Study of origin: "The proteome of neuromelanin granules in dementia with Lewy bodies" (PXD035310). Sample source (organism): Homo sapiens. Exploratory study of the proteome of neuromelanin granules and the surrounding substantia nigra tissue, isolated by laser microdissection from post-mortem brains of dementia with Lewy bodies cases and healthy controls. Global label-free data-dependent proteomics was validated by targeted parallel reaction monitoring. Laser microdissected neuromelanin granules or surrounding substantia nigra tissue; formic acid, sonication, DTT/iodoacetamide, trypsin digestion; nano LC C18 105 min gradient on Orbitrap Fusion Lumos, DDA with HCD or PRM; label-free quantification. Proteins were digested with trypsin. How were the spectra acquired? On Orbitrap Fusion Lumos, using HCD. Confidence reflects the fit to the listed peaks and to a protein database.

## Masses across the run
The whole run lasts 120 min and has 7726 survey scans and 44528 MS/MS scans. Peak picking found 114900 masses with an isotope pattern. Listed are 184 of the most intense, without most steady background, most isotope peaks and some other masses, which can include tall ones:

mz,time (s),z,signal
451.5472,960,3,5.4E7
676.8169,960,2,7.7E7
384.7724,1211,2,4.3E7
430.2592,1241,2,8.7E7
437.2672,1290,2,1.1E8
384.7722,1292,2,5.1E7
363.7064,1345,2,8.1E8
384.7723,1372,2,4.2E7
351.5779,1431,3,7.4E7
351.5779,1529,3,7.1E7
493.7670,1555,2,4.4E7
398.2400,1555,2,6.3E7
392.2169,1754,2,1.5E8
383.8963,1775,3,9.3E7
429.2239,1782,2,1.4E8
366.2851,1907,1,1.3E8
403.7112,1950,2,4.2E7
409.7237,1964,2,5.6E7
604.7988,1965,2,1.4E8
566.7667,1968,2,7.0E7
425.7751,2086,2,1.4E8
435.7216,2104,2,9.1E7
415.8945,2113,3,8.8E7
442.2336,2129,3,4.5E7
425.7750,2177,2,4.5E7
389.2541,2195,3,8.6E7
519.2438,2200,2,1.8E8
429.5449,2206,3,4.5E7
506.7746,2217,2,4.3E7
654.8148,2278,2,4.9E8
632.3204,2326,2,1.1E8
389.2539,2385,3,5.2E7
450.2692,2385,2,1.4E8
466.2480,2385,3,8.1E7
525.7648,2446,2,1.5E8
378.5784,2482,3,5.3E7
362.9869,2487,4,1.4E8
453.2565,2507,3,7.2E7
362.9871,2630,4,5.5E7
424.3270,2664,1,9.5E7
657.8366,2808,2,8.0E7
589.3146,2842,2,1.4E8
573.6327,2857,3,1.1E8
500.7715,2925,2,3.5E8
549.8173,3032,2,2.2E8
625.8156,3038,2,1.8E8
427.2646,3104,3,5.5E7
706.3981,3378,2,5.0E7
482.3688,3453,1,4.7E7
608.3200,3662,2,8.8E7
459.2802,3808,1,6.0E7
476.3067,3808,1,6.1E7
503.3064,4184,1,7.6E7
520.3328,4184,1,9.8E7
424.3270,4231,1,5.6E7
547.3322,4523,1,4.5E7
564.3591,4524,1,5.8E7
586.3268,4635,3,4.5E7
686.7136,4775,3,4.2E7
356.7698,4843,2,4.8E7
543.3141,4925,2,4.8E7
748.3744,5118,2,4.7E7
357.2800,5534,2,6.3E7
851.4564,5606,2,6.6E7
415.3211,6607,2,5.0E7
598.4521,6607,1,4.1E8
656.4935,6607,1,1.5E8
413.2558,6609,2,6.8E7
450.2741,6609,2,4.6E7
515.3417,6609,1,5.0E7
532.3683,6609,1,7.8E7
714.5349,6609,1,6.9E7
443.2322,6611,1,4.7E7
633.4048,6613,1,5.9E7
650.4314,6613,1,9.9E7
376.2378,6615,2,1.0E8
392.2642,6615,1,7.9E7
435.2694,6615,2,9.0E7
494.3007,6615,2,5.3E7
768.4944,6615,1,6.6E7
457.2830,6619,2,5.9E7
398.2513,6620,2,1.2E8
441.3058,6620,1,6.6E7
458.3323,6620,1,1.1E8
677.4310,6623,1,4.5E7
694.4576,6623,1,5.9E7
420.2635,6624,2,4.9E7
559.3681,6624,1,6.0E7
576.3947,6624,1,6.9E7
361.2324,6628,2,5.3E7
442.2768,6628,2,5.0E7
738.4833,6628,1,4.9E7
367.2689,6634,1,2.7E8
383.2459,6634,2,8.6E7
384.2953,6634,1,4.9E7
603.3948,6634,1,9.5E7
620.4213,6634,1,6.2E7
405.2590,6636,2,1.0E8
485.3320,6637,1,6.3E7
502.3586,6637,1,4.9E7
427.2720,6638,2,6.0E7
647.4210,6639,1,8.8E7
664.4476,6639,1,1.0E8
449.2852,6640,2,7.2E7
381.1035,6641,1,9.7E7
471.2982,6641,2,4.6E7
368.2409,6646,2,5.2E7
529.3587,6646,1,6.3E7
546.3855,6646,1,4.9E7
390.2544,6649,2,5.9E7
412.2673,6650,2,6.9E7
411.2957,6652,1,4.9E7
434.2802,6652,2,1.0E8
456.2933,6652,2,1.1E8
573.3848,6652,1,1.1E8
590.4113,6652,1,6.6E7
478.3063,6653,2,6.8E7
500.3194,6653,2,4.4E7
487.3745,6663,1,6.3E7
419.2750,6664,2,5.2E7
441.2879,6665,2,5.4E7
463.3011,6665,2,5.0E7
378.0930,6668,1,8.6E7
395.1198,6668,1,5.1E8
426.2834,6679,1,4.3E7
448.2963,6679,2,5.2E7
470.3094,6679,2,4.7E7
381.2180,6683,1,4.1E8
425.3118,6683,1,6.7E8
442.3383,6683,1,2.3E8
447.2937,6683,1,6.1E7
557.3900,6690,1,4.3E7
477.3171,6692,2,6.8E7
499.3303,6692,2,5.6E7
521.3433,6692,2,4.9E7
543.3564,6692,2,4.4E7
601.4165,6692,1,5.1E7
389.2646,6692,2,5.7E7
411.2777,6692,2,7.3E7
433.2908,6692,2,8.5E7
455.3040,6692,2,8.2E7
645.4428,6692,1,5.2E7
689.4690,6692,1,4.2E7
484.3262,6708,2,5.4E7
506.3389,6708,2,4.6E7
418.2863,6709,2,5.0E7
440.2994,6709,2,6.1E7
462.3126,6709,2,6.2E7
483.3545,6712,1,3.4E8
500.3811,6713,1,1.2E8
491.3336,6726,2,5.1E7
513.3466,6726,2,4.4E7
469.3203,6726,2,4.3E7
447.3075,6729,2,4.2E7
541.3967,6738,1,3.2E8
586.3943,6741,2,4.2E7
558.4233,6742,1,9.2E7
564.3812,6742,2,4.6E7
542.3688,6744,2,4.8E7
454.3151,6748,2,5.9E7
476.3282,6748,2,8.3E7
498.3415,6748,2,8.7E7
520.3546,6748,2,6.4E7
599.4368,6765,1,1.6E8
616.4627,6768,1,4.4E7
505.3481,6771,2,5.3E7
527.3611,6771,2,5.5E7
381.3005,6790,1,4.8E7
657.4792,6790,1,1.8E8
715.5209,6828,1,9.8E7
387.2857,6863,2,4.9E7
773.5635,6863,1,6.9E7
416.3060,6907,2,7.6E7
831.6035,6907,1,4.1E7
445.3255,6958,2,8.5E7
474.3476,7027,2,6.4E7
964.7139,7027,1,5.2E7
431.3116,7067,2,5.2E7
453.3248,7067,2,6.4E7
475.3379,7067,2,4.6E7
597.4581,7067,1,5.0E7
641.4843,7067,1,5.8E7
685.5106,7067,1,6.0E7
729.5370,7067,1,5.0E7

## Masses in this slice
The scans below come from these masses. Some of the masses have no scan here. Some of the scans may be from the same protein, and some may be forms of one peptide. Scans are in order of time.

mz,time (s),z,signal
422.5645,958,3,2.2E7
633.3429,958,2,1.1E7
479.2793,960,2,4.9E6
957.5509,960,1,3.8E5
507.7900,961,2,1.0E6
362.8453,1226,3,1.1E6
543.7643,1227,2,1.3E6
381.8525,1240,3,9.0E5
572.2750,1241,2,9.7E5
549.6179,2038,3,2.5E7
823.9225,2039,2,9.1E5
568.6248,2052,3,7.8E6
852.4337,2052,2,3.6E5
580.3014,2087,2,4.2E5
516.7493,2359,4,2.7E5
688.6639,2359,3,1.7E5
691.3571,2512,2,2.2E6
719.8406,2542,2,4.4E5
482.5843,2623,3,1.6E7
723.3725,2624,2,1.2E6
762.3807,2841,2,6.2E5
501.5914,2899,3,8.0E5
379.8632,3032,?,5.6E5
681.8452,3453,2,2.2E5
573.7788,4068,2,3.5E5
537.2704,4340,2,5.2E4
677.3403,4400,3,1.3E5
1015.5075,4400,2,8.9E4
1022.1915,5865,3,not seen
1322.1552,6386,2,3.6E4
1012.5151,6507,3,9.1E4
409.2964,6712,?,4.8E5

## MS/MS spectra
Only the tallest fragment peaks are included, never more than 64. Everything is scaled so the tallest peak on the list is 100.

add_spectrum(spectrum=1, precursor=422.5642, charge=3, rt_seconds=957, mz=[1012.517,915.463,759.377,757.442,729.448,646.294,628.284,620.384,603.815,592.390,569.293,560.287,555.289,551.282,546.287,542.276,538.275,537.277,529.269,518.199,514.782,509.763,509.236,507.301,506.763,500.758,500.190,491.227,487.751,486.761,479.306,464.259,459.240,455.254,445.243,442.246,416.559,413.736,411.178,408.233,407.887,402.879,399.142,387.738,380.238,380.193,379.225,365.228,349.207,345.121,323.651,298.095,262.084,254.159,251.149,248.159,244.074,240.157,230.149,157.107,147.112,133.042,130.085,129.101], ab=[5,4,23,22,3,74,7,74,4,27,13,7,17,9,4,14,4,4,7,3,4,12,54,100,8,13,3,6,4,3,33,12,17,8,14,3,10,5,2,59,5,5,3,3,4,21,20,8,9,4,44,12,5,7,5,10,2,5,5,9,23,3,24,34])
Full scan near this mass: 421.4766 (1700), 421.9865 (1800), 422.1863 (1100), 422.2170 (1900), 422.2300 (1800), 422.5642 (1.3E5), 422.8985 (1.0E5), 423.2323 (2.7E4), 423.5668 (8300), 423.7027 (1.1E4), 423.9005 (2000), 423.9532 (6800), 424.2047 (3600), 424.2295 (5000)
Assigned peaks:
y1-H2O	129.101
y1-NH3	130.085
Imm-C(cam)	133.042
y1	147.112
y2-H2O	230.149
int(C(+57.02)T-H2O)	244.074
y2	248.159
int(LH)	251.149
b2	254.159
int(C(+57.02)T)	262.084
int(HC(+57.02))	298.095
y5++	323.651
y3	349.207
b7++	379.225
y6++	380.193
a4	380.238
int(HC(+57.02)T)	399.142
b4	408.233
int(LHC(+57.02))	411.178
prec-H2O+++	416.559
b8++	459.240
a5	479.306
y4-H2O	491.227
int(HC(+57.02)TT)	500.190
b9-H2O++	500.758
y9++	506.763
b5	507.301
y4	509.236
b9++	509.763
y10-H2O++	546.287
b10-H2O++	551.282
y10++	555.289
b10++	560.287
a6	592.390
b6	620.384
y5-H2O	628.284
y5	646.294
a7	729.448
b7	757.442
y6	759.377
y8	915.463
y9	1012.517
Matches:
- RPPGVLHC(+57.02)TTK: 99%
Source protein: 2',3'-cyclic-nucleotide 3'-phosphodiesterase (CNP, P09543)

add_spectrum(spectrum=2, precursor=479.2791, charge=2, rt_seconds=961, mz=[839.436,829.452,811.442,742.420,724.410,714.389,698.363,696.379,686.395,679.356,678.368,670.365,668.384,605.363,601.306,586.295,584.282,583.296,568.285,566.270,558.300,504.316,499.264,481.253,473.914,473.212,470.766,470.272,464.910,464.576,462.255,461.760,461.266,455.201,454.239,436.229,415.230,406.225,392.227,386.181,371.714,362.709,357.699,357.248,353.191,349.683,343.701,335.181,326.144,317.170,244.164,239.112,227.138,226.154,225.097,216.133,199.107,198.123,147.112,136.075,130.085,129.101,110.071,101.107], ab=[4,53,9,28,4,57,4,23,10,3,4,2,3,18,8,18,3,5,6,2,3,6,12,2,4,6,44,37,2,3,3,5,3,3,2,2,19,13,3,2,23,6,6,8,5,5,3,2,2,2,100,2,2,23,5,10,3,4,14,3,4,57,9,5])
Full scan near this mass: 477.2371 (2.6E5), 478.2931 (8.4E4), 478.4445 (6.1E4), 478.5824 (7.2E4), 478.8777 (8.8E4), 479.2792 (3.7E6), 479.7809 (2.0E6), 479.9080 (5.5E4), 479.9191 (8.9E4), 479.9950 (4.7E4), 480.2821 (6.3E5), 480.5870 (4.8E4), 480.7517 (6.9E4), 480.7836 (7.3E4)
Assigned peaks:
a1	101.107
Imm-H	110.071
y1-H2O	129.101
y1-NH3	130.085
y1	147.112
b2-H2O	198.123
b2-NH3	199.107
b2	216.133
int(SH)	225.097
y2-H2O	226.154
y2-NH3	227.138
int(HT)	239.112
y2	244.164
int(SHT)	326.144
b3-H2O	335.181
b3	353.191
y3	357.248
b6++	357.699
y6-H2O++	362.709
y6++	371.714
int(HTF)	386.181
b7++	406.225
y7++	415.230
b4-H2O	436.229
b4	454.239
prec-H2O++	470.272
prec-NH3++	470.766
int(SHTF)	473.212
int(HTFL)	499.264
y4	504.316
b5-H2O	583.296
b5-NH3	584.282
b5	601.306
y5	605.363
a6	686.395
b6-H2O	696.379
b6	714.389
y6-H2O	724.410
y6	742.420
b7	811.442
y7	829.452
Matches:
- KSHTFLPK: 99%
Source protein: 2',3'-cyclic-nucleotide 3'-phosphodiesterase (CNP, P09543)

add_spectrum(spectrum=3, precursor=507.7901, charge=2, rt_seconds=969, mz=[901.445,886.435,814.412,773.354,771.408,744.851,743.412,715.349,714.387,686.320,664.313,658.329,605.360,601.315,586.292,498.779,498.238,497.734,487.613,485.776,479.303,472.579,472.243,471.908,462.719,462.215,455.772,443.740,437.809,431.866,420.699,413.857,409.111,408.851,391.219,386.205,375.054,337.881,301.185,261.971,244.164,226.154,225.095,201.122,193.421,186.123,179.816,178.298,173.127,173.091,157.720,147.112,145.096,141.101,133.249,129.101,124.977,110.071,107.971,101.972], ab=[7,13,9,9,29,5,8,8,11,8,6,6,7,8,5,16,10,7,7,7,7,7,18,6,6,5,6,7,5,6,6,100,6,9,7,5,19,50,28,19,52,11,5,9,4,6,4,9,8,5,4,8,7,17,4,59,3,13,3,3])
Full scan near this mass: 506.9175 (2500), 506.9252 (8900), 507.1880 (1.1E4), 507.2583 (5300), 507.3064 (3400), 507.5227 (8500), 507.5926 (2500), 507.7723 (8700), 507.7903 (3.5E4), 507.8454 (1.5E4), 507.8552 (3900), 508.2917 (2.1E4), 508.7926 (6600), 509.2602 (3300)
Relative to scan 2, the neutral mass is about 57.02 Da heavier. The peaks in common include that scan's y1, y2 and y5. Shifted by that mass, divided by the ion's charge: scan 2's b5 to 658.329, b6 to 771.408, b6++ to 386.205, y7++ to 443.740.
Assigned peaks:
Imm-H	110.071
y1-H2O	129.101
y1	147.112
y2-H2O	226.154
y2	244.164
b6++	386.205
y6-H2O++	391.219
y7++	443.740
prec-H2O++	498.779
y5	605.360
b5	658.329
a6	743.412
b6	771.408
Matches:
- KSH(+57.02)TFLPK: 55%
- K(+57.02)SHTFLPK: 10%
Source protein: 2',3'-cyclic-nucleotide 3'-phosphodiesterase (CNP, P09543), if the peptide is right

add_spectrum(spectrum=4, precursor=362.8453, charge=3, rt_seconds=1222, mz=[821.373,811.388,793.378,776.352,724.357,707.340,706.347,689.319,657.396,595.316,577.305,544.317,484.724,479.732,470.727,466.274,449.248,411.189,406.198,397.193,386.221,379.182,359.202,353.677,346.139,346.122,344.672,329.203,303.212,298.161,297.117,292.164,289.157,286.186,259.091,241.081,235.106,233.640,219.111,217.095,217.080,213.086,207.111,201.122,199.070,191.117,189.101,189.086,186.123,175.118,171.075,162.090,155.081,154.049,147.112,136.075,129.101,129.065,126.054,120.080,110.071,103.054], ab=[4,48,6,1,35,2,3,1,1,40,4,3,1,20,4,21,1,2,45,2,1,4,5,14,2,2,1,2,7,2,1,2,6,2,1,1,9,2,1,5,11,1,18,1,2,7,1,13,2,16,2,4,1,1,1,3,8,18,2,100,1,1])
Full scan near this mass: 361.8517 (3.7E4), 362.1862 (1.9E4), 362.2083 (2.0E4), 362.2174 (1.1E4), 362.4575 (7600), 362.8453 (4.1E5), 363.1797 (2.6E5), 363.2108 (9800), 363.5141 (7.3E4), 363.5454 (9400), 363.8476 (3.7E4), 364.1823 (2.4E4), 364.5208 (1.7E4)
Assigned peaks:
Imm-F	120.080
b2	129.065
Imm-Y	136.075
y1	175.118
int(SE-CO)	189.086
int(AF-CO)	191.117
int(SE-H2O)	199.070
int(FS-CO)	207.111
int(SE)	217.080
int(FS-H2O)	217.095
int(AF)	219.111
y3++	233.640
int(FS)	235.106
int(EE-H2O)	241.081
int(EE)	259.091
y2-NH3	286.186
y4-H2O++	289.157
int(YK)	292.164
y4++	298.161
y2	303.212
int(SEE)	346.122
y5-H2O++	353.677
y6-H2O++	397.193
y6++	406.198
y3-NH3	449.248
y3	466.274
y7-H2O++	470.727
y7++	479.732
y4-H2O	577.305
y4	595.316
y5-H2O	706.347
y5	724.357
y6-H2O	793.378
y6	811.388
Matches:
- GAFSEEYKR: 99%
Source protein: 2',3'-cyclic-nucleotide 3'-phosphodiesterase (CNP, P09543)

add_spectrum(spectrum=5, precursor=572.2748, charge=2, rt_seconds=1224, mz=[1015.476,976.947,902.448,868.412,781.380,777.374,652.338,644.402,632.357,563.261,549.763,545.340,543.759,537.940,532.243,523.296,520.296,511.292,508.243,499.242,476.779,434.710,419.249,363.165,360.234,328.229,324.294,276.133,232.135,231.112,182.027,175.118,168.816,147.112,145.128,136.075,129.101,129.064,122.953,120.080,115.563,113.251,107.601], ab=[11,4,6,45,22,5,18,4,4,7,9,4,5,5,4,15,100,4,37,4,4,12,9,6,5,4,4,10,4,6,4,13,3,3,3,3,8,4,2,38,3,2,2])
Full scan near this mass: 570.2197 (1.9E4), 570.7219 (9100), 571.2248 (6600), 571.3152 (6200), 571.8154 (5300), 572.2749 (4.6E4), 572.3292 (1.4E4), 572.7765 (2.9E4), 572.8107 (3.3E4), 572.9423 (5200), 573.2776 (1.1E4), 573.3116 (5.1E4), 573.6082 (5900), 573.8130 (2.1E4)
Relative to scan 4, the neutral mass is about 57.02 Da heavier. Recurring here: scan 4's b2 and y1. Shifted by that mass: scan 4's y2 to 360.234, y3 to 523.296, y4 to 652.338, y5 to 781.380, y6 to 868.412.
Assigned peaks:
Imm-F	120.080
b2	129.064
Imm-Y	136.075
y1	175.118
b3	276.133
y2	360.234
b4	363.165
y6++	434.710
y7-H2O++	499.242
y7++	508.243
y3	523.296
y8++	543.759
prec-H2O++	563.261
y4	652.338
y5	781.380
y6	868.412
y7	1015.476
Matches:
- GAFSEEYK(+57.02)R: 90%
Source protein: 2',3'-cyclic-nucleotide 3'-phosphodiesterase (CNP, P09543)

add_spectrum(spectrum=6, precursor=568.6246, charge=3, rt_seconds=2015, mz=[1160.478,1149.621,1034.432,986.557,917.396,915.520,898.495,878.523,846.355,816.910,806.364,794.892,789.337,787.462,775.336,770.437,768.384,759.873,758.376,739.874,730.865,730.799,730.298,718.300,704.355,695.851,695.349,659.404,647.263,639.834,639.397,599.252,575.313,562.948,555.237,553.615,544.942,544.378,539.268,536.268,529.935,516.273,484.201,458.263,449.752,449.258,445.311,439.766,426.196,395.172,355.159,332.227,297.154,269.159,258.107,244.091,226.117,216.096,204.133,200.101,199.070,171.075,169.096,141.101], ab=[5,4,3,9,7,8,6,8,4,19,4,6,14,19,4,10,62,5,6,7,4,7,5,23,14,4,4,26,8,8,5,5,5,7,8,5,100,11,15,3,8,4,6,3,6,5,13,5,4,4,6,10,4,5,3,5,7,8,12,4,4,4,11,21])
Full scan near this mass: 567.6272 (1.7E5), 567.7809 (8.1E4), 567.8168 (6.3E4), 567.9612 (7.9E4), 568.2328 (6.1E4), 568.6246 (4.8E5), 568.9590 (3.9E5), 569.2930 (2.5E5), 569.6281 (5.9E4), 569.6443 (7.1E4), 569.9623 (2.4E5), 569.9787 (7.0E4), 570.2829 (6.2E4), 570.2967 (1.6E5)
Assigned peaks:
a2	141.101
b2	169.096
int(AQ)	200.101
y1	204.133
int(QD-CO)	216.096
b3	226.117
int(QD)	244.091
int(GAE)	258.107
a4	269.159
b4	297.154
y2	332.227
int(PGAE)	355.159
b5	426.196
y3	445.311
y7-H2O++	449.258
y7-NH3++	449.752
y7++	458.263
int(PGAEE)	484.201
y4	544.378
y14+++	544.942
b6	555.237
prec-NH3+++	562.948
y9++	575.313
y10++	639.834
int(PGAEEY)	647.263
y5	659.404
y11-H2O++	695.349
y11-H2O++ 13C	695.851
y11++	704.355
b7	718.300
y12-H2O++	730.865
y12++	739.874
y13-NH3++	759.873
y13++	768.384
y6-NH3	770.437
y6	787.462
b8	789.337
y14++	816.910
y7-NH3	898.495
y7	915.520
b9	917.396
y8	986.557
y9	1149.621
b11	1160.478
Matches:
- APGAEEYAQQDVLKK(+57.02): 70%
Source protein: 2',3'-cyclic-nucleotide 3'-phosphodiesterase (CNP, P09543), if the peptide is right

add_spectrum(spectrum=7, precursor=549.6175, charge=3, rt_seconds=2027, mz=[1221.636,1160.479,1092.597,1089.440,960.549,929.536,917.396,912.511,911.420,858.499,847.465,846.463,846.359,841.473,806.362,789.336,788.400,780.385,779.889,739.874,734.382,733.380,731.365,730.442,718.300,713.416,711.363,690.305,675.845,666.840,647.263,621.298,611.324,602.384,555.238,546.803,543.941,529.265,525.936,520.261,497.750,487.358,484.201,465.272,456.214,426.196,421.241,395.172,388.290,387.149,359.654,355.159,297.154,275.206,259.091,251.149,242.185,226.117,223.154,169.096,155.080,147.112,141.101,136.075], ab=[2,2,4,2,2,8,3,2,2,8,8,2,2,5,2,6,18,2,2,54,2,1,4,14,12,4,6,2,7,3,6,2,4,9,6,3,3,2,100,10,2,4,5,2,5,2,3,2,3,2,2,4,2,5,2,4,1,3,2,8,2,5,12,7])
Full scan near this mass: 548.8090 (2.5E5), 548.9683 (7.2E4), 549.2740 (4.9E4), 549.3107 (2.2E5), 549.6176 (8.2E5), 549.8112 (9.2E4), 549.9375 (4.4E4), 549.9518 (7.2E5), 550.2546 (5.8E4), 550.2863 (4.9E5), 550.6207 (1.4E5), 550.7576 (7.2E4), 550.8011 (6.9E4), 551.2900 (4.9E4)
Assigned peaks:
Imm-Y	136.075
a2	141.101
y1	147.112
int(PG)	155.080
b2	169.096
b3	226.117
int(LK)	242.185
int(EE)	259.091
y2	275.206
b4	297.154
int(PGAE)	355.159
int(GAEE)	387.149
y3	388.290
y7-NH3++	421.241
b5	426.196
y8++	465.272
int(PGAEE)	484.201
y4	487.358
y14+++	525.936
prec-NH3+++	543.941
y9++	546.803
b6	555.238
y5	602.384
y10++	611.324
int(PGAEEY)	647.263
y11-H2O++	666.840
y11++	675.845
a7	690.305
y12++	711.363
y6-NH3	713.416
b7	718.300
y6	730.442
y13-NH3++	731.365
y13++	739.874
y14-NH3++	779.889
y14-NH3++ 13C	780.385
y14++	788.400
b8	789.336
y7-NH3	841.473
y7	858.499
y8-NH3	912.511
b9	917.396
y8	929.536
y9	1092.597
b11	1160.479
y10	1221.636
Matches:
- APGAEEYAQQDVLKK: 99%
Source protein: 2',3'-cyclic-nucleotide 3'-phosphodiesterase (CNP, P09543)

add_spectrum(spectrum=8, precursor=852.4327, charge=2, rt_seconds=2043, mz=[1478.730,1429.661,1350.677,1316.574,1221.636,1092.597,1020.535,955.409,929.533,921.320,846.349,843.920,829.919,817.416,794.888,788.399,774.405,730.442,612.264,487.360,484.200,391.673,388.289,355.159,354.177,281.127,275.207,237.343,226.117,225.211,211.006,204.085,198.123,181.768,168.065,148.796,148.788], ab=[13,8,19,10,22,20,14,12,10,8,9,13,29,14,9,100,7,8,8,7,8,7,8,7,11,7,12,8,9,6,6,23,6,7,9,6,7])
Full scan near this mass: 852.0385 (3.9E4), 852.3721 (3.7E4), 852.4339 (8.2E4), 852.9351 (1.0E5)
Against scan 7, this peptide measures about 57.02 Da heavier. The peaks in common include that scan's y2, y3, y4, y6, y8, y9, y10 and y14++. Shifted by that mass: that scan's b2 to 226.117, b4 to 354.177, b6 to 612.264, b8 to 846.349.
Assigned peaks:
a2	198.123
b2	226.117
y2	275.207
b4	354.177
int(PGAE)	355.159
y3	388.289
int(PGAEE)	484.200
y4	487.360
b6	612.264
y6	730.442
y14++	788.399
prec-NH3++	843.920
b8	846.349
y8	929.533
y9	1092.597
y10	1221.636
b12	1316.574
y11	1350.677
b13	1429.661
y13	1478.730
Matches:
- (+57.02)-APGAEEYAQQDVLKK: 85%
Source protein: 2',3'-cyclic-nucleotide 3'-phosphodiesterase (CNP, P09543)

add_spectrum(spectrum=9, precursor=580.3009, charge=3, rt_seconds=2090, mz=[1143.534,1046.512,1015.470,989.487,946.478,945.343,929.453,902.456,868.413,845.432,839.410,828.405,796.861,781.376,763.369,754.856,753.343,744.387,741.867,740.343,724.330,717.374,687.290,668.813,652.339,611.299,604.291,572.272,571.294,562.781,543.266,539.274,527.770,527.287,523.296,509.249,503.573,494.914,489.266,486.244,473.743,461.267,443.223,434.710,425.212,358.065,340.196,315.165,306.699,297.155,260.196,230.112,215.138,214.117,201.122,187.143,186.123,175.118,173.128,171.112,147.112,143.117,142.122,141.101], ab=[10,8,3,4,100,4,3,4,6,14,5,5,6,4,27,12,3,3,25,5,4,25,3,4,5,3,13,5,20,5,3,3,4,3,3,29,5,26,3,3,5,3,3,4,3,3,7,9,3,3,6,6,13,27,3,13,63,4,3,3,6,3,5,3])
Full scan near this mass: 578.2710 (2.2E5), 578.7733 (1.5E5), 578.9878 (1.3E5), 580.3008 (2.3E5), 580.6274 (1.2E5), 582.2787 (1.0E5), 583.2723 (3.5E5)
Compared with scan 5, the neutral mass is about 595.35 Da heavier. Shared peaks include that scan's y1, y3, y4, y5, y6, y6++ and y7.
Assigned peaks:
y1	175.118
a2	187.143
b2	215.138
y6++	434.710
y3	523.296
y9++	572.272
y4	652.339
y5-H2O	763.369
y5	781.376
y6	868.413
y7	1015.470
y9	1143.534
Matches:
- ITPGARGAFSEEYK(+57.02)R: 70%
Source protein: 2',3'-cyclic-nucleotide 3'-phosphodiesterase (CNP, P09543), if the peptide is right

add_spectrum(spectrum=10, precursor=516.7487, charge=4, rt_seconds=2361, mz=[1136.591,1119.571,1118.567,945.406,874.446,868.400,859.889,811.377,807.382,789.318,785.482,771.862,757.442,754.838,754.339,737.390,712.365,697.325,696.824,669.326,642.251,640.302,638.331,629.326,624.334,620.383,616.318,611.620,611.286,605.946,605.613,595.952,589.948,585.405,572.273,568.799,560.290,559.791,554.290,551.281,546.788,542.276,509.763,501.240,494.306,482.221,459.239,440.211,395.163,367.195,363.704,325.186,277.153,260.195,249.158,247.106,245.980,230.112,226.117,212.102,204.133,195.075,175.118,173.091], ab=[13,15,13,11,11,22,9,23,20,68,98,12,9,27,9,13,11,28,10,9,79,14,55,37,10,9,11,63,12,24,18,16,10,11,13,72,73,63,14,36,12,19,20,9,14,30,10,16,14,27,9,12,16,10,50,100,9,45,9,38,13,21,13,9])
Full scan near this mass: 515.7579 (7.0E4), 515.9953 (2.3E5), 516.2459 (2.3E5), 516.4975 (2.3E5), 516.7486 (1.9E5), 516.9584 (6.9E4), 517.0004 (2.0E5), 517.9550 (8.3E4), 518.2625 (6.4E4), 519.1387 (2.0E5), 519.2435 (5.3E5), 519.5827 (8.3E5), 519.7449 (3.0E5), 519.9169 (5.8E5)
Relative to scan 1, this peptide measures about 798.29 Da heavier. Shared peaks include scan 1's b6, b7, b8++, b9++ and b10++. Moved by the same mass: scan 1's y1 to 945.406 (y7 here).
Assigned peaks:
y2	204.133
y3	367.195
y6++	395.163
b8++	459.239
y4	482.221
b9++	509.763
b10-H2O++	551.281
b10++	560.290
b6	620.383
b11-H2O++	629.326
b11++	638.331
y5	642.251
b7	757.442
y6	789.318
y7	945.406
b10	1119.571
Matches:
- RPPGVLHC(+57.02)TTK(+27.99)FC(+57.02)DYGK: 90%
Source protein: 2',3'-cyclic-nucleotide 3'-phosphodiesterase (CNP, P09543)

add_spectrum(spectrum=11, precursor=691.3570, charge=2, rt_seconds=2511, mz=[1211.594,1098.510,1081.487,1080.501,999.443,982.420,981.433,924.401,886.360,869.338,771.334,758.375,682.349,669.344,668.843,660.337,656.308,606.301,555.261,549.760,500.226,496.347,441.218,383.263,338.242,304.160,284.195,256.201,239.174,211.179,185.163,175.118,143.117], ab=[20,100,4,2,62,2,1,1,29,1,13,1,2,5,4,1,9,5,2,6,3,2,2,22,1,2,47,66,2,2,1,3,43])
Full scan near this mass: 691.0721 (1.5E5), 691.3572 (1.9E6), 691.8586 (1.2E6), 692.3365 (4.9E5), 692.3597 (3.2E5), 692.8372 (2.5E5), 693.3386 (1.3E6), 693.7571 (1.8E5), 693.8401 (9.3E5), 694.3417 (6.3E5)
Assigned peaks:
a1	143.117
y1	175.118
a2	256.201
b2	284.195
y2	304.160
b3	383.263
y3	441.218
b4	496.347
y8++	500.226
y9++	549.760
y4	555.261
y10++	606.301
y5	656.308
prec-H2O++	682.349
y6	771.334
y7-NH3	869.338
y7	886.360
y8-H2O	981.433
y8-NH3	982.420
y8	999.443
y9-H2O	1080.501
y9-NH3	1081.487
y9	1098.510
y10	1211.594
Matches:
- (+57.02)-ILVLDDTNHER: 75%
Source protein: 2',3'-cyclic-nucleotide 3'-phosphodiesterase (CNP, P09543), if the peptide is right

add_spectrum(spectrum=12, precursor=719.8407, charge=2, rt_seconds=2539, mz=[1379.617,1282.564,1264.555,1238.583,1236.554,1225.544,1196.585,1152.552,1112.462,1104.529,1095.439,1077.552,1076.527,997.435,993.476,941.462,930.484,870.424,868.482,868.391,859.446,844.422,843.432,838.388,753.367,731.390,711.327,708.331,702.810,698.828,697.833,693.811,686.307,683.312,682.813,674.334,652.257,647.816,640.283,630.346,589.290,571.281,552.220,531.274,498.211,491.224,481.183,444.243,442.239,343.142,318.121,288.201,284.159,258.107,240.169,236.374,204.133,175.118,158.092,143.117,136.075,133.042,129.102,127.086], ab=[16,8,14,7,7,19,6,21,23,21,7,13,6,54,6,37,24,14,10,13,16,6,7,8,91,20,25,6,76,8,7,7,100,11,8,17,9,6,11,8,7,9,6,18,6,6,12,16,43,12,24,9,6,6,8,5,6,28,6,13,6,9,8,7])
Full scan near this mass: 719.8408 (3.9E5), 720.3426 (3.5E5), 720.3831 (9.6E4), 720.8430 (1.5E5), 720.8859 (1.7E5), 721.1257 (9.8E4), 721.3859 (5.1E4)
Assigned peaks:
Imm-C(cam)	133.042
Imm-Y	136.075
y1-NH3	158.092
y1	175.118
y2-NH3	318.121
b3	442.239
y3-NH3	481.183
y3	498.211
y4-NH3	552.220
b4	571.281
y5	640.283
b5	686.307
prec-NH3++	711.327
y6	753.367
y7	868.391
b7	870.424
b8	941.462
y8	997.435
a9	1076.527
y9-NH3	1095.439
b9	1104.529
y9	1112.462
y10	1225.544
a10	1236.554
b10	1264.555
Matches:
- (+57.02)-RLDEDLAAYC(+57.02)R: 70%
Source protein: 2',3'-cyclic-nucleotide 3'-phosphodiesterase (CNP, P09543), if the peptide is right

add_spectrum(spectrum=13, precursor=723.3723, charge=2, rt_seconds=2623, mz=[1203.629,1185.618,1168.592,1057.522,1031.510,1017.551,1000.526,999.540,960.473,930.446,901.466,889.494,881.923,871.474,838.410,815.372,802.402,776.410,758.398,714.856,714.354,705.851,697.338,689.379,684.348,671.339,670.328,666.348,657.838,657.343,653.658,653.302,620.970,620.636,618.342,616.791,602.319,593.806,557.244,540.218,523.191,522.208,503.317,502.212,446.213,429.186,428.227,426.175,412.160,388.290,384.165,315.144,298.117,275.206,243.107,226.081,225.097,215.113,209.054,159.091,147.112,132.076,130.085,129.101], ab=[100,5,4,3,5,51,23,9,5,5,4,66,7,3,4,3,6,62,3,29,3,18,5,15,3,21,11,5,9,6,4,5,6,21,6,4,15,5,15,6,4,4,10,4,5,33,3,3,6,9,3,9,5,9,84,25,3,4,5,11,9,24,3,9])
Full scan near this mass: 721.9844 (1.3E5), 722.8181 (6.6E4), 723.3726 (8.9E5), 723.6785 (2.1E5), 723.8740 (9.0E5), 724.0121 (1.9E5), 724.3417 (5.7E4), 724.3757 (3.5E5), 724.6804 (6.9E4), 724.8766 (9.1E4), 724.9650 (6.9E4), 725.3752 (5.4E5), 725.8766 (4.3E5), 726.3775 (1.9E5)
Assigned peaks:
y1-H2O	129.101
y1-NH3	130.085
y1	147.112
Imm-W	159.091
a2	215.113
b2-H2O	225.097
b2-NH3	226.081
b2	243.107
y2	275.206
int(QW)	315.144
y3	388.290
b3-NH3	412.160
int(WQL)	428.227
b3	429.186
y4	503.317
b4-NH3	540.218
b4	557.244
y10-NH3++	593.806
y10++	602.319
y5	618.342
b5-NH3	653.302
y11-H2O++	657.343
y11-NH3++	657.838
y11++	666.348
b5	670.328
y6	689.379
prec-NH3++	714.856
y7-H2O	758.398
y7	776.410
y8	889.494
y9-H2O	999.540
y9-NH3	1000.526
y9	1017.551
y10-H2O	1185.618
y10	1203.629
Matches:
- NQWQLSADDLKK: 99%
Source protein: 2',3'-cyclic-nucleotide 3'-phosphodiesterase (CNP, P09543)

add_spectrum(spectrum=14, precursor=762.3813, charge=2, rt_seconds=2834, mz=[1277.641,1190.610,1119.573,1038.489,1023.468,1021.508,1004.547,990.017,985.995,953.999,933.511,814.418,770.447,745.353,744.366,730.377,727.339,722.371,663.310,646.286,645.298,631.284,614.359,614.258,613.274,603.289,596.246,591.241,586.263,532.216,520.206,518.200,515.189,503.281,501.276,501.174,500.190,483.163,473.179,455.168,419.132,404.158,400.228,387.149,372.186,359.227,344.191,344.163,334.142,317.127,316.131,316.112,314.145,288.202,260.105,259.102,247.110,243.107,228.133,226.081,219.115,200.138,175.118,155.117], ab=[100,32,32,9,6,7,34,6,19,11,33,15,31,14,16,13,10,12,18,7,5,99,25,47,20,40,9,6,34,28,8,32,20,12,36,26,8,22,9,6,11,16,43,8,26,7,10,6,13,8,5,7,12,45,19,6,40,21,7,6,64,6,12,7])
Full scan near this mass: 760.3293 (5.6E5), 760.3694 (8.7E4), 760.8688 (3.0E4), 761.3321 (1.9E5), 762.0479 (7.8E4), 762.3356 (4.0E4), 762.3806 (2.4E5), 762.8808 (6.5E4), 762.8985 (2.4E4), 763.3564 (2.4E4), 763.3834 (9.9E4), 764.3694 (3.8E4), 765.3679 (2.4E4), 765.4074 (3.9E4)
Assigned peaks:
y1	175.118
a2	219.115
b2	247.110
b3-H2O	316.131
b3	334.142
y4	400.228
y5	501.276
b5	520.206
b6	591.241
y6	614.359
b12-NH3++	631.284
prec-CH4SO++	730.377
y7	770.447
y8	933.511
y9	1004.547
b9	1023.468
y10	1119.573
y11	1190.610
y12	1277.641
Matches:
- M(+15.99)VSADAYK(+27.99)ITPGAR: 90%
Source protein: 2',3'-cyclic-nucleotide 3'-phosphodiesterase (CNP, P09543)

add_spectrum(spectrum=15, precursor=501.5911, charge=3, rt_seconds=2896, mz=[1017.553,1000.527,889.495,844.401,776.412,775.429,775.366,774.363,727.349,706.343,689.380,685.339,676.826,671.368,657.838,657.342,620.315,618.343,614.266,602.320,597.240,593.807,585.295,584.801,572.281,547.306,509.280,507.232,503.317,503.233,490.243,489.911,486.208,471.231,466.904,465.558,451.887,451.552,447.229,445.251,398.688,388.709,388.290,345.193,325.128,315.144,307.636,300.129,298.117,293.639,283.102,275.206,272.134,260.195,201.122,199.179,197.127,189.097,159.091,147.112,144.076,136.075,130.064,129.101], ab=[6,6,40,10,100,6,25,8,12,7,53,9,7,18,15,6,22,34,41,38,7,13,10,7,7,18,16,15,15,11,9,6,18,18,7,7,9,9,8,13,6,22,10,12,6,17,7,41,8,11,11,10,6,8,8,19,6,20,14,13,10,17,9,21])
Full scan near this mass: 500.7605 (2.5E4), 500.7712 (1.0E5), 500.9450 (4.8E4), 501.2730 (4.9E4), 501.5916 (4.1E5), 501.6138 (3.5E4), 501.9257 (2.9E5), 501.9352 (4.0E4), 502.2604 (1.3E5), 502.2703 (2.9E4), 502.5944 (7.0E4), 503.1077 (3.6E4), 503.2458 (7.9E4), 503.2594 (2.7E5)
Relative to scan 13, this peptide measures about 57.02 Da heavier. The peaks in common include scan 13's y3, y4, y5, y6, y7, y8, y9 and y10++. Shifted by that mass: scan 13's b2 to 300.129, b3 to 486.208, b4 to 614.266, b5 to 727.349.
Assigned peaks:
y1-H2O	129.101
a1	144.076
y1	147.112
Imm-W	159.091
int(LS)	201.122
a2	272.134
y2	275.206
b2-NH3	283.102
b2	300.129
int(QW)	315.144
y6++	345.193
y3	388.290
y7++	388.709
y8++	445.251
b3	486.208
y4	503.317
y9++	509.280
y10-NH3++	593.807
b4-NH3	597.240
y10++	602.320
b4	614.266
y5	618.343
y11-H2O++	657.342
y11-NH3++	657.838
y6-H2O	671.368
y6	689.380
b5	727.349
y7	776.412
y8	889.495
y9-NH3	1000.527
y9	1017.553
Matches:
- (+57.02)-NQWQLSADDLKK: 70%
Source protein: 2',3'-cyclic-nucleotide 3'-phosphodiesterase (CNP, P09543), if the peptide is right

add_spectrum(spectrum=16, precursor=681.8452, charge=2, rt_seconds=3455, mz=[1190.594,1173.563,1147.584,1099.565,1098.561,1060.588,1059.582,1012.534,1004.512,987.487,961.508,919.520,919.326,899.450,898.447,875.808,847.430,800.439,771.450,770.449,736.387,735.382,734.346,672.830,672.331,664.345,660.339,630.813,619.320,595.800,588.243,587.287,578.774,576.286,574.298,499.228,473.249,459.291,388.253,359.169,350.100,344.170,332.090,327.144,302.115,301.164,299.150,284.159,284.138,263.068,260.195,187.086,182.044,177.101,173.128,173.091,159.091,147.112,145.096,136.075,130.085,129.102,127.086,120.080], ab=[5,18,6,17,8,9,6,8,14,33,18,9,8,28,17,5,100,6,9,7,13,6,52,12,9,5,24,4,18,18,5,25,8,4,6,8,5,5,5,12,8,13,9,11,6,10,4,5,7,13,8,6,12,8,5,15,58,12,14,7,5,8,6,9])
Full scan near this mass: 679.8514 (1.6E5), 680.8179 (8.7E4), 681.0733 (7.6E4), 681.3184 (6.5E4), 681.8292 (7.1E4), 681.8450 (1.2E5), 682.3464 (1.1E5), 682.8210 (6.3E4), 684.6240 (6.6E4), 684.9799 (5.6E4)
Assigned peaks:
y1-H2O	129.102
y1-NH3	130.085
a2	145.096
y1	147.112
Imm-W	159.091
b2	173.091
y2	260.195
int(WR(+0.98))	344.170
b3	359.169
y3	388.253
y4	459.291
b4-NH3	499.228
y9-NH3++	587.287
y9++	595.800
y5	619.320
prec-H2O++	672.830
y6	734.346
y7	847.430
y8-NH3	987.487
y8	1004.512
y9-NH3	1173.563
y9	1190.594
Matches:
- TAWR(+0.98)LDC(+57.02)AQLK: 90%
Source protein: 2',3'-cyclic-nucleotide 3'-phosphodiesterase (CNP, P09543)

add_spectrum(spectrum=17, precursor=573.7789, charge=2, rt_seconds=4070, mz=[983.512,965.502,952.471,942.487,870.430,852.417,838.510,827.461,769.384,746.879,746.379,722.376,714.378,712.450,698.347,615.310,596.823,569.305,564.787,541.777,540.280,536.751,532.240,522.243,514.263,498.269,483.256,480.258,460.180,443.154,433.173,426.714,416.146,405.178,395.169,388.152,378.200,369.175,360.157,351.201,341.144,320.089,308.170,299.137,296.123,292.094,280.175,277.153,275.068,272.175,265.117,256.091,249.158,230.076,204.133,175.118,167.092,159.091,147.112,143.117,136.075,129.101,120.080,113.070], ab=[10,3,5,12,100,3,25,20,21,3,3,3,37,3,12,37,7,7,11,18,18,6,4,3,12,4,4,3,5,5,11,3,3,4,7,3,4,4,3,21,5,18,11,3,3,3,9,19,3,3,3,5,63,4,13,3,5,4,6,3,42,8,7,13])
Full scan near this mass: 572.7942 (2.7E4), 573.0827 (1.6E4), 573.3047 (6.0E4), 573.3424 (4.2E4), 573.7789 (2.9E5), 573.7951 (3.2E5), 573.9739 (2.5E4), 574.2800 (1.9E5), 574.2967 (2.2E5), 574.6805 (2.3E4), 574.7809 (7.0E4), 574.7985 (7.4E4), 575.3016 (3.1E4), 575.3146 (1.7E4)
Assigned peaks:
Imm-F	120.080
y1-H2O	129.101
Imm-Y	136.075
y1	147.112
y2	204.133
b2-CH4SO	256.091
a2	292.094
b2	320.089
y3	351.201
b3-CH4SO	369.175
a3	405.178
b3	433.173
y4	514.263
b4	532.240
prec-CH4SO++	541.777
y5	615.310
y6	714.378
y7	827.461
y8	942.487
Matches:
- (+57.02)-M(+15.99)DLVTYFGK: 90%
Source protein: 2',3'-cyclic-nucleotide 3'-phosphodiesterase (CNP, P09543)

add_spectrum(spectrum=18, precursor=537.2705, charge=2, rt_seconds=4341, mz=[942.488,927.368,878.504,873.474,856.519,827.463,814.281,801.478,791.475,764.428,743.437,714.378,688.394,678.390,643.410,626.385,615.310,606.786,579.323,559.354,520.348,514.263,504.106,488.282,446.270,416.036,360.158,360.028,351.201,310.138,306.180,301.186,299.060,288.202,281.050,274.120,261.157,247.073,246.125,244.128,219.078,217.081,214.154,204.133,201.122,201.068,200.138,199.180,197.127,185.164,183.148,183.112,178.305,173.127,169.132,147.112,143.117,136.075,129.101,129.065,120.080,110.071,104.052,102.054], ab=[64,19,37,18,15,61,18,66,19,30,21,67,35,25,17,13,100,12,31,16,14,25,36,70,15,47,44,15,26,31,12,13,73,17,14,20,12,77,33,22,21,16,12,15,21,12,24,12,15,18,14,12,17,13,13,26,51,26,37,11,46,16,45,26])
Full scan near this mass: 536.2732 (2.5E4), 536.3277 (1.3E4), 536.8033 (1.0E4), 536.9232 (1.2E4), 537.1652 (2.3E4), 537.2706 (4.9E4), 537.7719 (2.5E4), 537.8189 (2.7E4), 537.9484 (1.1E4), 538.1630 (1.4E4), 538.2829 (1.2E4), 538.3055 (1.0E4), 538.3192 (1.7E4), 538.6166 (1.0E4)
Against scan 17, this peptide measures about 73.02 Da lighter. The peaks in common include that scan's y1, y2, y3, y4, y5, y6, y7 and y8. Moved by the same mass: scan 17's b2 to 247.073, b3 to 360.158.
Assigned peaks:
Imm-M	104.052
Imm-F	120.080
y1-H2O	129.101
Imm-Y	136.075
y1	147.112
y2	204.133
a2	219.078
b2	247.073
y3	351.201
b3	360.158
y4	514.263
y5	615.310
y6	714.378
y7	827.463
y8	942.488
Matches:
- MDLVTYFGK: 99%
Source protein: 2',3'-cyclic-nucleotide 3'-phosphodiesterase (CNP, P09543)
Looks chimeric with: VPSLVGSFIR, 2+, precursor 537.82. Ions: b2 197.127, y2 288.202, y5 579.323, y6 678.390, y7 791.475, y8 878.504

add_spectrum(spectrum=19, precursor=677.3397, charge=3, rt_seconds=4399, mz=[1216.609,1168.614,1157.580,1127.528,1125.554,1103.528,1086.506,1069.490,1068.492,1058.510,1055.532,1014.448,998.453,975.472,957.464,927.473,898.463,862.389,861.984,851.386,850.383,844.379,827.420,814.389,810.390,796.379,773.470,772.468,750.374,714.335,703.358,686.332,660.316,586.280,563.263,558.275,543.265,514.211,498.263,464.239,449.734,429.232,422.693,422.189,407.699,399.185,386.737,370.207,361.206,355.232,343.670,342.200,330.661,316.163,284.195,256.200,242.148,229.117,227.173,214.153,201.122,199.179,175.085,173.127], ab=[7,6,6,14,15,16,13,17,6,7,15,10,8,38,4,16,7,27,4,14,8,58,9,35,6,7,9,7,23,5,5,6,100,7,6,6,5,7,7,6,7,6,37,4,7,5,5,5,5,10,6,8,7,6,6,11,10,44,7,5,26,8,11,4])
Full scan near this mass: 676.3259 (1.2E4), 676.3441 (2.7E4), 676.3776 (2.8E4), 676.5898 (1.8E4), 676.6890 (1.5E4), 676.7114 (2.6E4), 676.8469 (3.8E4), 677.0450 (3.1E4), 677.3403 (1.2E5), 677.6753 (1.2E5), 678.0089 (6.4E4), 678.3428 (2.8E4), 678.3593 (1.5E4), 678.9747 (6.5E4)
Assigned peaks:
a2	201.122
int(QL-CO)	214.153
b2	229.117
int(QL)	242.148
int(LW(+15.99))	316.163
y6++	330.661
b3	342.200
int(LQL)	355.232
y3	361.206
int(QQL)	370.207
int(PSDV)	399.185
y7-H2O++	422.693
b4	429.232
int(QQLQ)	498.263
int(PSDVD)	514.211
y9-H2O++	543.265
b5	558.275
y5	563.263
y6	660.316
b6	686.332
b7-H2O	796.379
b7	814.389
y7-H2O	844.379
y7	862.389
b8	927.473
y8-H2O	957.464
y8	975.472
b9	1055.532
y9-NH3	1086.506
y9	1103.528
b10	1168.614
y10	1216.609
Matches:
- VELSEQQLQLW(+15.99)PSDVDK: 90%
Source protein: 2',3'-cyclic-nucleotide 3'-phosphodiesterase (CNP, P09543)

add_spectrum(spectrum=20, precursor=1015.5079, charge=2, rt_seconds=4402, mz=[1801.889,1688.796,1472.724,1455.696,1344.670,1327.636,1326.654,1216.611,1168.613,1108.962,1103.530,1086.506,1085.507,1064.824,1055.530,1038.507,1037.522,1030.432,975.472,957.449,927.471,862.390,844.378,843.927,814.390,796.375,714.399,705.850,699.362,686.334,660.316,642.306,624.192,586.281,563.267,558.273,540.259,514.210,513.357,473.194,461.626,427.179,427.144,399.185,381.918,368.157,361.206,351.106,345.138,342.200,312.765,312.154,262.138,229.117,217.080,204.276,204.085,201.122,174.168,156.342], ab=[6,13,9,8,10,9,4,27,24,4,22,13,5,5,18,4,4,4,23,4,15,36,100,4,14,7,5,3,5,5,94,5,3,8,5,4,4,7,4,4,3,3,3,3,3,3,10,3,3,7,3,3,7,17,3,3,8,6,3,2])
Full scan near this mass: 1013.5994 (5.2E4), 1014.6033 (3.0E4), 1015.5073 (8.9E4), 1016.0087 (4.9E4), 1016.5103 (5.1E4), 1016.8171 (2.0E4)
Same neutral mass as scan 19, at another charge and at about the same time. Shared peaks include scan 19's b10, y3, y5, y6, y7, y8, y9 and y10.
Assigned peaks:
a2	201.122
int(SE)	217.080
b2	229.117
y2	262.138
b3	342.200
int(SEQ)	345.138
y3	361.206
int(PSDV)	399.185
int(SEQQ)	473.194
int(PSDVD)	514.210
b5-H2O	540.259
b5	558.273
y5	563.267
y6-H2O	642.306
y6	660.316
b6	686.334
b7-H2O	796.375
b7	814.390
y7-H2O	844.378
y7	862.390
b8	927.471
y8	975.472
b9-H2O	1037.522
b9-NH3	1038.507
b9	1055.530
y9-NH3	1086.506
y9	1103.530
b10	1168.613
y10	1216.611
y11-H2O	1326.654
y11-NH3	1327.636
y11	1344.670
y12-NH3	1455.696
y12	1472.724
y14	1688.796
y15	1801.889
Matches:
- VELSEQQLQLW(+15.99)PSDVDK: 90%
Source protein: 2',3'-cyclic-nucleotide 3'-phosphodiesterase (CNP, P09543)

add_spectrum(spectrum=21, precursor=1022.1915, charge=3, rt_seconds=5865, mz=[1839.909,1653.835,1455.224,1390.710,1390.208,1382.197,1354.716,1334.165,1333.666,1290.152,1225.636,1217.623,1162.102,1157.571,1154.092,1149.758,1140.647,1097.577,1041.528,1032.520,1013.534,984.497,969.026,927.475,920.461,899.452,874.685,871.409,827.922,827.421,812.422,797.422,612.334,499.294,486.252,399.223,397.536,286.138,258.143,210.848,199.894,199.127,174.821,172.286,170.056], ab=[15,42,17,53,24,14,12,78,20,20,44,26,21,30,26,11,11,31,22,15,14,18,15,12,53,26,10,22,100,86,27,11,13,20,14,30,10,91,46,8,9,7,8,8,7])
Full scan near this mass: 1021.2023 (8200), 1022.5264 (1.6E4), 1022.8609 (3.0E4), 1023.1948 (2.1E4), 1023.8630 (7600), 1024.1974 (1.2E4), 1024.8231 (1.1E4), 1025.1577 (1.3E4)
Assigned peaks:
a2	258.143
b2	286.138
b3	399.223
b4	486.252
y4	499.294
y7	812.422
y15++	827.421
y15++ 13C	827.922
b7	871.409
y8	899.452
y16++	920.461
b8	984.497
y18-NH3++	1032.520
y19++	1097.577
b10	1225.636
y22++	1290.152
y23++	1333.666
y12	1354.716
y24++	1390.208
y24++ 13C	1390.710
y15	1653.835
y16	1839.909
Matches:
- (+57.02)-VELSEQQLQLWPSDVDKLSPTDNLPR: 35%
Source protein: 2',3'-cyclic-nucleotide 3'-phosphodiesterase (CNP, P09543), if the peptide is right

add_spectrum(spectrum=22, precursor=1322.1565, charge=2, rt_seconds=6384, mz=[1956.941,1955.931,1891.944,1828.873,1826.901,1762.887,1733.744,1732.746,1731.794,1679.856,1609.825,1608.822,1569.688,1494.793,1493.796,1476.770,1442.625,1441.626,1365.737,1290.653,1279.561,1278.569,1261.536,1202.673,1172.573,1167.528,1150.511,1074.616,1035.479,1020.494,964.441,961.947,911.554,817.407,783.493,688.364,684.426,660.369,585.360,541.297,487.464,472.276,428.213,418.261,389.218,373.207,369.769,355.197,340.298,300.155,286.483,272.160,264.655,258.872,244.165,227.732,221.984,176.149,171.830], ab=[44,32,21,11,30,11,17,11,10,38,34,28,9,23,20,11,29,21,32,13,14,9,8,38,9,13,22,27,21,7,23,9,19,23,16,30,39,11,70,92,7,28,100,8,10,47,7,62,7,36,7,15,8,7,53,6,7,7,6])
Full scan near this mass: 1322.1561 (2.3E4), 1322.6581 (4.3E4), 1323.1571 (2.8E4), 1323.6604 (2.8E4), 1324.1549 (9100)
Assigned peaks:
y2	244.165
a2	272.160
b2	300.155
y3-H2O	355.197
y3	373.207
int(QLF)	389.218
b3	428.213
y4	472.276
b4	541.297
y5	585.360
a5	660.369
y6	684.426
b5	688.364
y7	783.493
b6	817.407
y8	911.554
b7	964.441
b8	1035.479
y9	1074.616
b9	1150.511
y19++	1172.573
y10	1202.673
b10-NH3	1261.536
b10	1278.569
y11	1365.737
b11	1441.626
b11 13C	1442.625
y12-NH3	1476.770
y12	1493.796
y12 13C	1494.793
b12	1569.688
y13	1608.822
y13 13C	1609.825
y14	1679.856
b13	1732.746
b13 13C	1733.744
y15-CH4SO	1762.887
y15	1826.901
y16-CH4SO	1891.944
y16	1955.931
y16 13C	1956.941
Matches:
- (+57.02)-LEQLFEM(+15.99)ADQYQYQVVLVEPK: 60%
- LE(+57.02)QLFEM(+15.99)ADQYQYQVVLVEPK: 10%
Source protein: 2',3'-cyclic-nucleotide 3'-phosphodiesterase (CNP, P09543), if the peptide is right

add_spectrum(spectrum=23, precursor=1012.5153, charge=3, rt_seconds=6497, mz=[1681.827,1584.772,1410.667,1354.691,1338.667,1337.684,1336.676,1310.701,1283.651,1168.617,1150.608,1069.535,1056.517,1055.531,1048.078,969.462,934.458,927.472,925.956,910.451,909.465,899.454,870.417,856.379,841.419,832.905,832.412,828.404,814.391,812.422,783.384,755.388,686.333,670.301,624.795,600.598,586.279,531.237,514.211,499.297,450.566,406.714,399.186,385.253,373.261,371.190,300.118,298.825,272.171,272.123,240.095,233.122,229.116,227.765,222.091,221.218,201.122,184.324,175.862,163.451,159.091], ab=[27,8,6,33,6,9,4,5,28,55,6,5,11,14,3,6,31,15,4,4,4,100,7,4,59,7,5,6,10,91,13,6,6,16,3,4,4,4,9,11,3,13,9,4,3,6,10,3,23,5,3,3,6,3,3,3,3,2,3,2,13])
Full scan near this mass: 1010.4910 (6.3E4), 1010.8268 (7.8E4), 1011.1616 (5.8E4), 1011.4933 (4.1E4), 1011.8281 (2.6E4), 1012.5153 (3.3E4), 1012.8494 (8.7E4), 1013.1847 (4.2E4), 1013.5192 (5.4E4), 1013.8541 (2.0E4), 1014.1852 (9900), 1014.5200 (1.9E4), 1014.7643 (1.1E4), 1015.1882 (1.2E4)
Relative to scan 20, the neutral mass is about 1005.52 Da heavier. Recurring here: that scan's b2, b6, b7, b8, b9 and b10.
Assigned peaks:
Imm-W	159.091
a2	201.122
b2	229.116
int(DK(+27.99))	272.123
y2	272.171
int(PSD)	300.118
int(VDK(+27.99))	371.190
y3	385.253
int(PSDV)	399.186
y7++	406.714
y4	499.297
int(PSDVD)	514.211
int(PSDVDK(+27.99))	670.301
b6	686.333
y7	812.422
b7	814.391
y15-H2O++	832.412
y15-NH3++	832.905
y15++	841.419
y8	899.454
b8-H2O	909.465
b8-NH3	910.451
b8	927.472
y16++	934.458
b9	1055.531
b10-H2O	1150.608
b10	1168.617
y11	1283.651
b11-H2O	1336.676
y23-H2O++	1338.667
b11	1354.691
y14	1584.772
y15	1681.827
Matches:
- VELSEQQLQLWPSDVDK(+27.99)LSPTDNLPR: 90%
Source protein: 2',3'-cyclic-nucleotide 3'-phosphodiesterase (CNP, P09543)

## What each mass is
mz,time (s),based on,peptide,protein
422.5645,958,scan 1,RPPGVLHC(+57.02)TTK,CNP
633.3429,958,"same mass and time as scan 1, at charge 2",RPPGVLHC(+57.02)TTK,CNP
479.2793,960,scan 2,KSHTFLPK,CNP
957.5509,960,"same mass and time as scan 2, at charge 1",KSHTFLPK,CNP
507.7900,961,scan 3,KSH(+57.02)TFLPK (uncertain),"CNP, if the peptide is right"
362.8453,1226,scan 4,GAFSEEYKR,CNP
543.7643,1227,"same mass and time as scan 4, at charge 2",GAFSEEYKR,CNP
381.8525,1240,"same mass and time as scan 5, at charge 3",GAFSEEYK(+57.02)R,CNP
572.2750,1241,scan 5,GAFSEEYK(+57.02)R,CNP
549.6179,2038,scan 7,APGAEEYAQQDVLKK,CNP
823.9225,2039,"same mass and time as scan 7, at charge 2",APGAEEYAQQDVLKK,CNP
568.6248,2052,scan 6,APGAEEYAQQDVLKK(+57.02) (uncertain),"CNP, if the peptide is right"
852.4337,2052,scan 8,(+57.02)-APGAEEYAQQDVLKK,CNP
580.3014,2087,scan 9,ITPGARGAFSEEYK(+57.02)R (uncertain),"CNP, if the peptide is right"
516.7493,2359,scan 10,RPPGVLHC(+57.02)TTK(+27.99)FC(+57.02)DYGK,CNP
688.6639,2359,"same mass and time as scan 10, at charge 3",RPPGVLHC(+57.02)TTK(+27.99)FC(+57.02)DYGK,CNP
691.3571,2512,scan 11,(+57.02)-ILVLDDTNHER (uncertain),"CNP, if the peptide is right"
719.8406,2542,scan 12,(+57.02)-RLDEDLAAYC(+57.02)R (uncertain),"CNP, if the peptide is right"
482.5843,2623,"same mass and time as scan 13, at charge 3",NQWQLSADDLKK,CNP
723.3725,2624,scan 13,NQWQLSADDLKK,CNP
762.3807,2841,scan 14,M(+15.99)VSADAYK(+27.99)ITPGAR,CNP
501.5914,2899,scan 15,(+57.02)-NQWQLSADDLKK (uncertain),"CNP, if the peptide is right"
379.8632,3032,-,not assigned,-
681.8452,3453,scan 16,TAWR(+0.98)LDC(+57.02)AQLK,CNP
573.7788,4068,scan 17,(+57.02)-M(+15.99)DLVTYFGK,CNP
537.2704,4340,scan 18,MDLVTYFGK,CNP
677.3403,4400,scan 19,VELSEQQLQLW(+15.99)PSDVDK,CNP
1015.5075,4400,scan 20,VELSEQQLQLW(+15.99)PSDVDK,CNP
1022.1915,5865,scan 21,(+57.02)-VELSEQQLQLWPSDVDKLSPTDNLPR (only a guess),"CNP, if the peptide is right"
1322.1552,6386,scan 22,(+57.02)-LEQLFEM(+15.99)ADQYQYQVVLVEPK (uncertain),"CNP, if the peptide is right"
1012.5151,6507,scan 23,VELSEQQLQLWPSDVDK(+27.99)LSPTDNLPR,CNP
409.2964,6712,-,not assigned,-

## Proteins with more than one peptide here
- Scans 1, 2, 4, 5, 7, 8, 10, 13, 14, 16, 17, 18, 19, 20 and 23: 11 peptides of 2',3'-cyclic-nucleotide 3'-phosphodiesterase (CNP, P09543). These scans cover residues 8-15, 80-102, 152-162, 165-176, 236-276 and 300-325 of its 421 residues. Scans 3, 6, 9, 11, 12, 15, 21 and 22 may belong here too.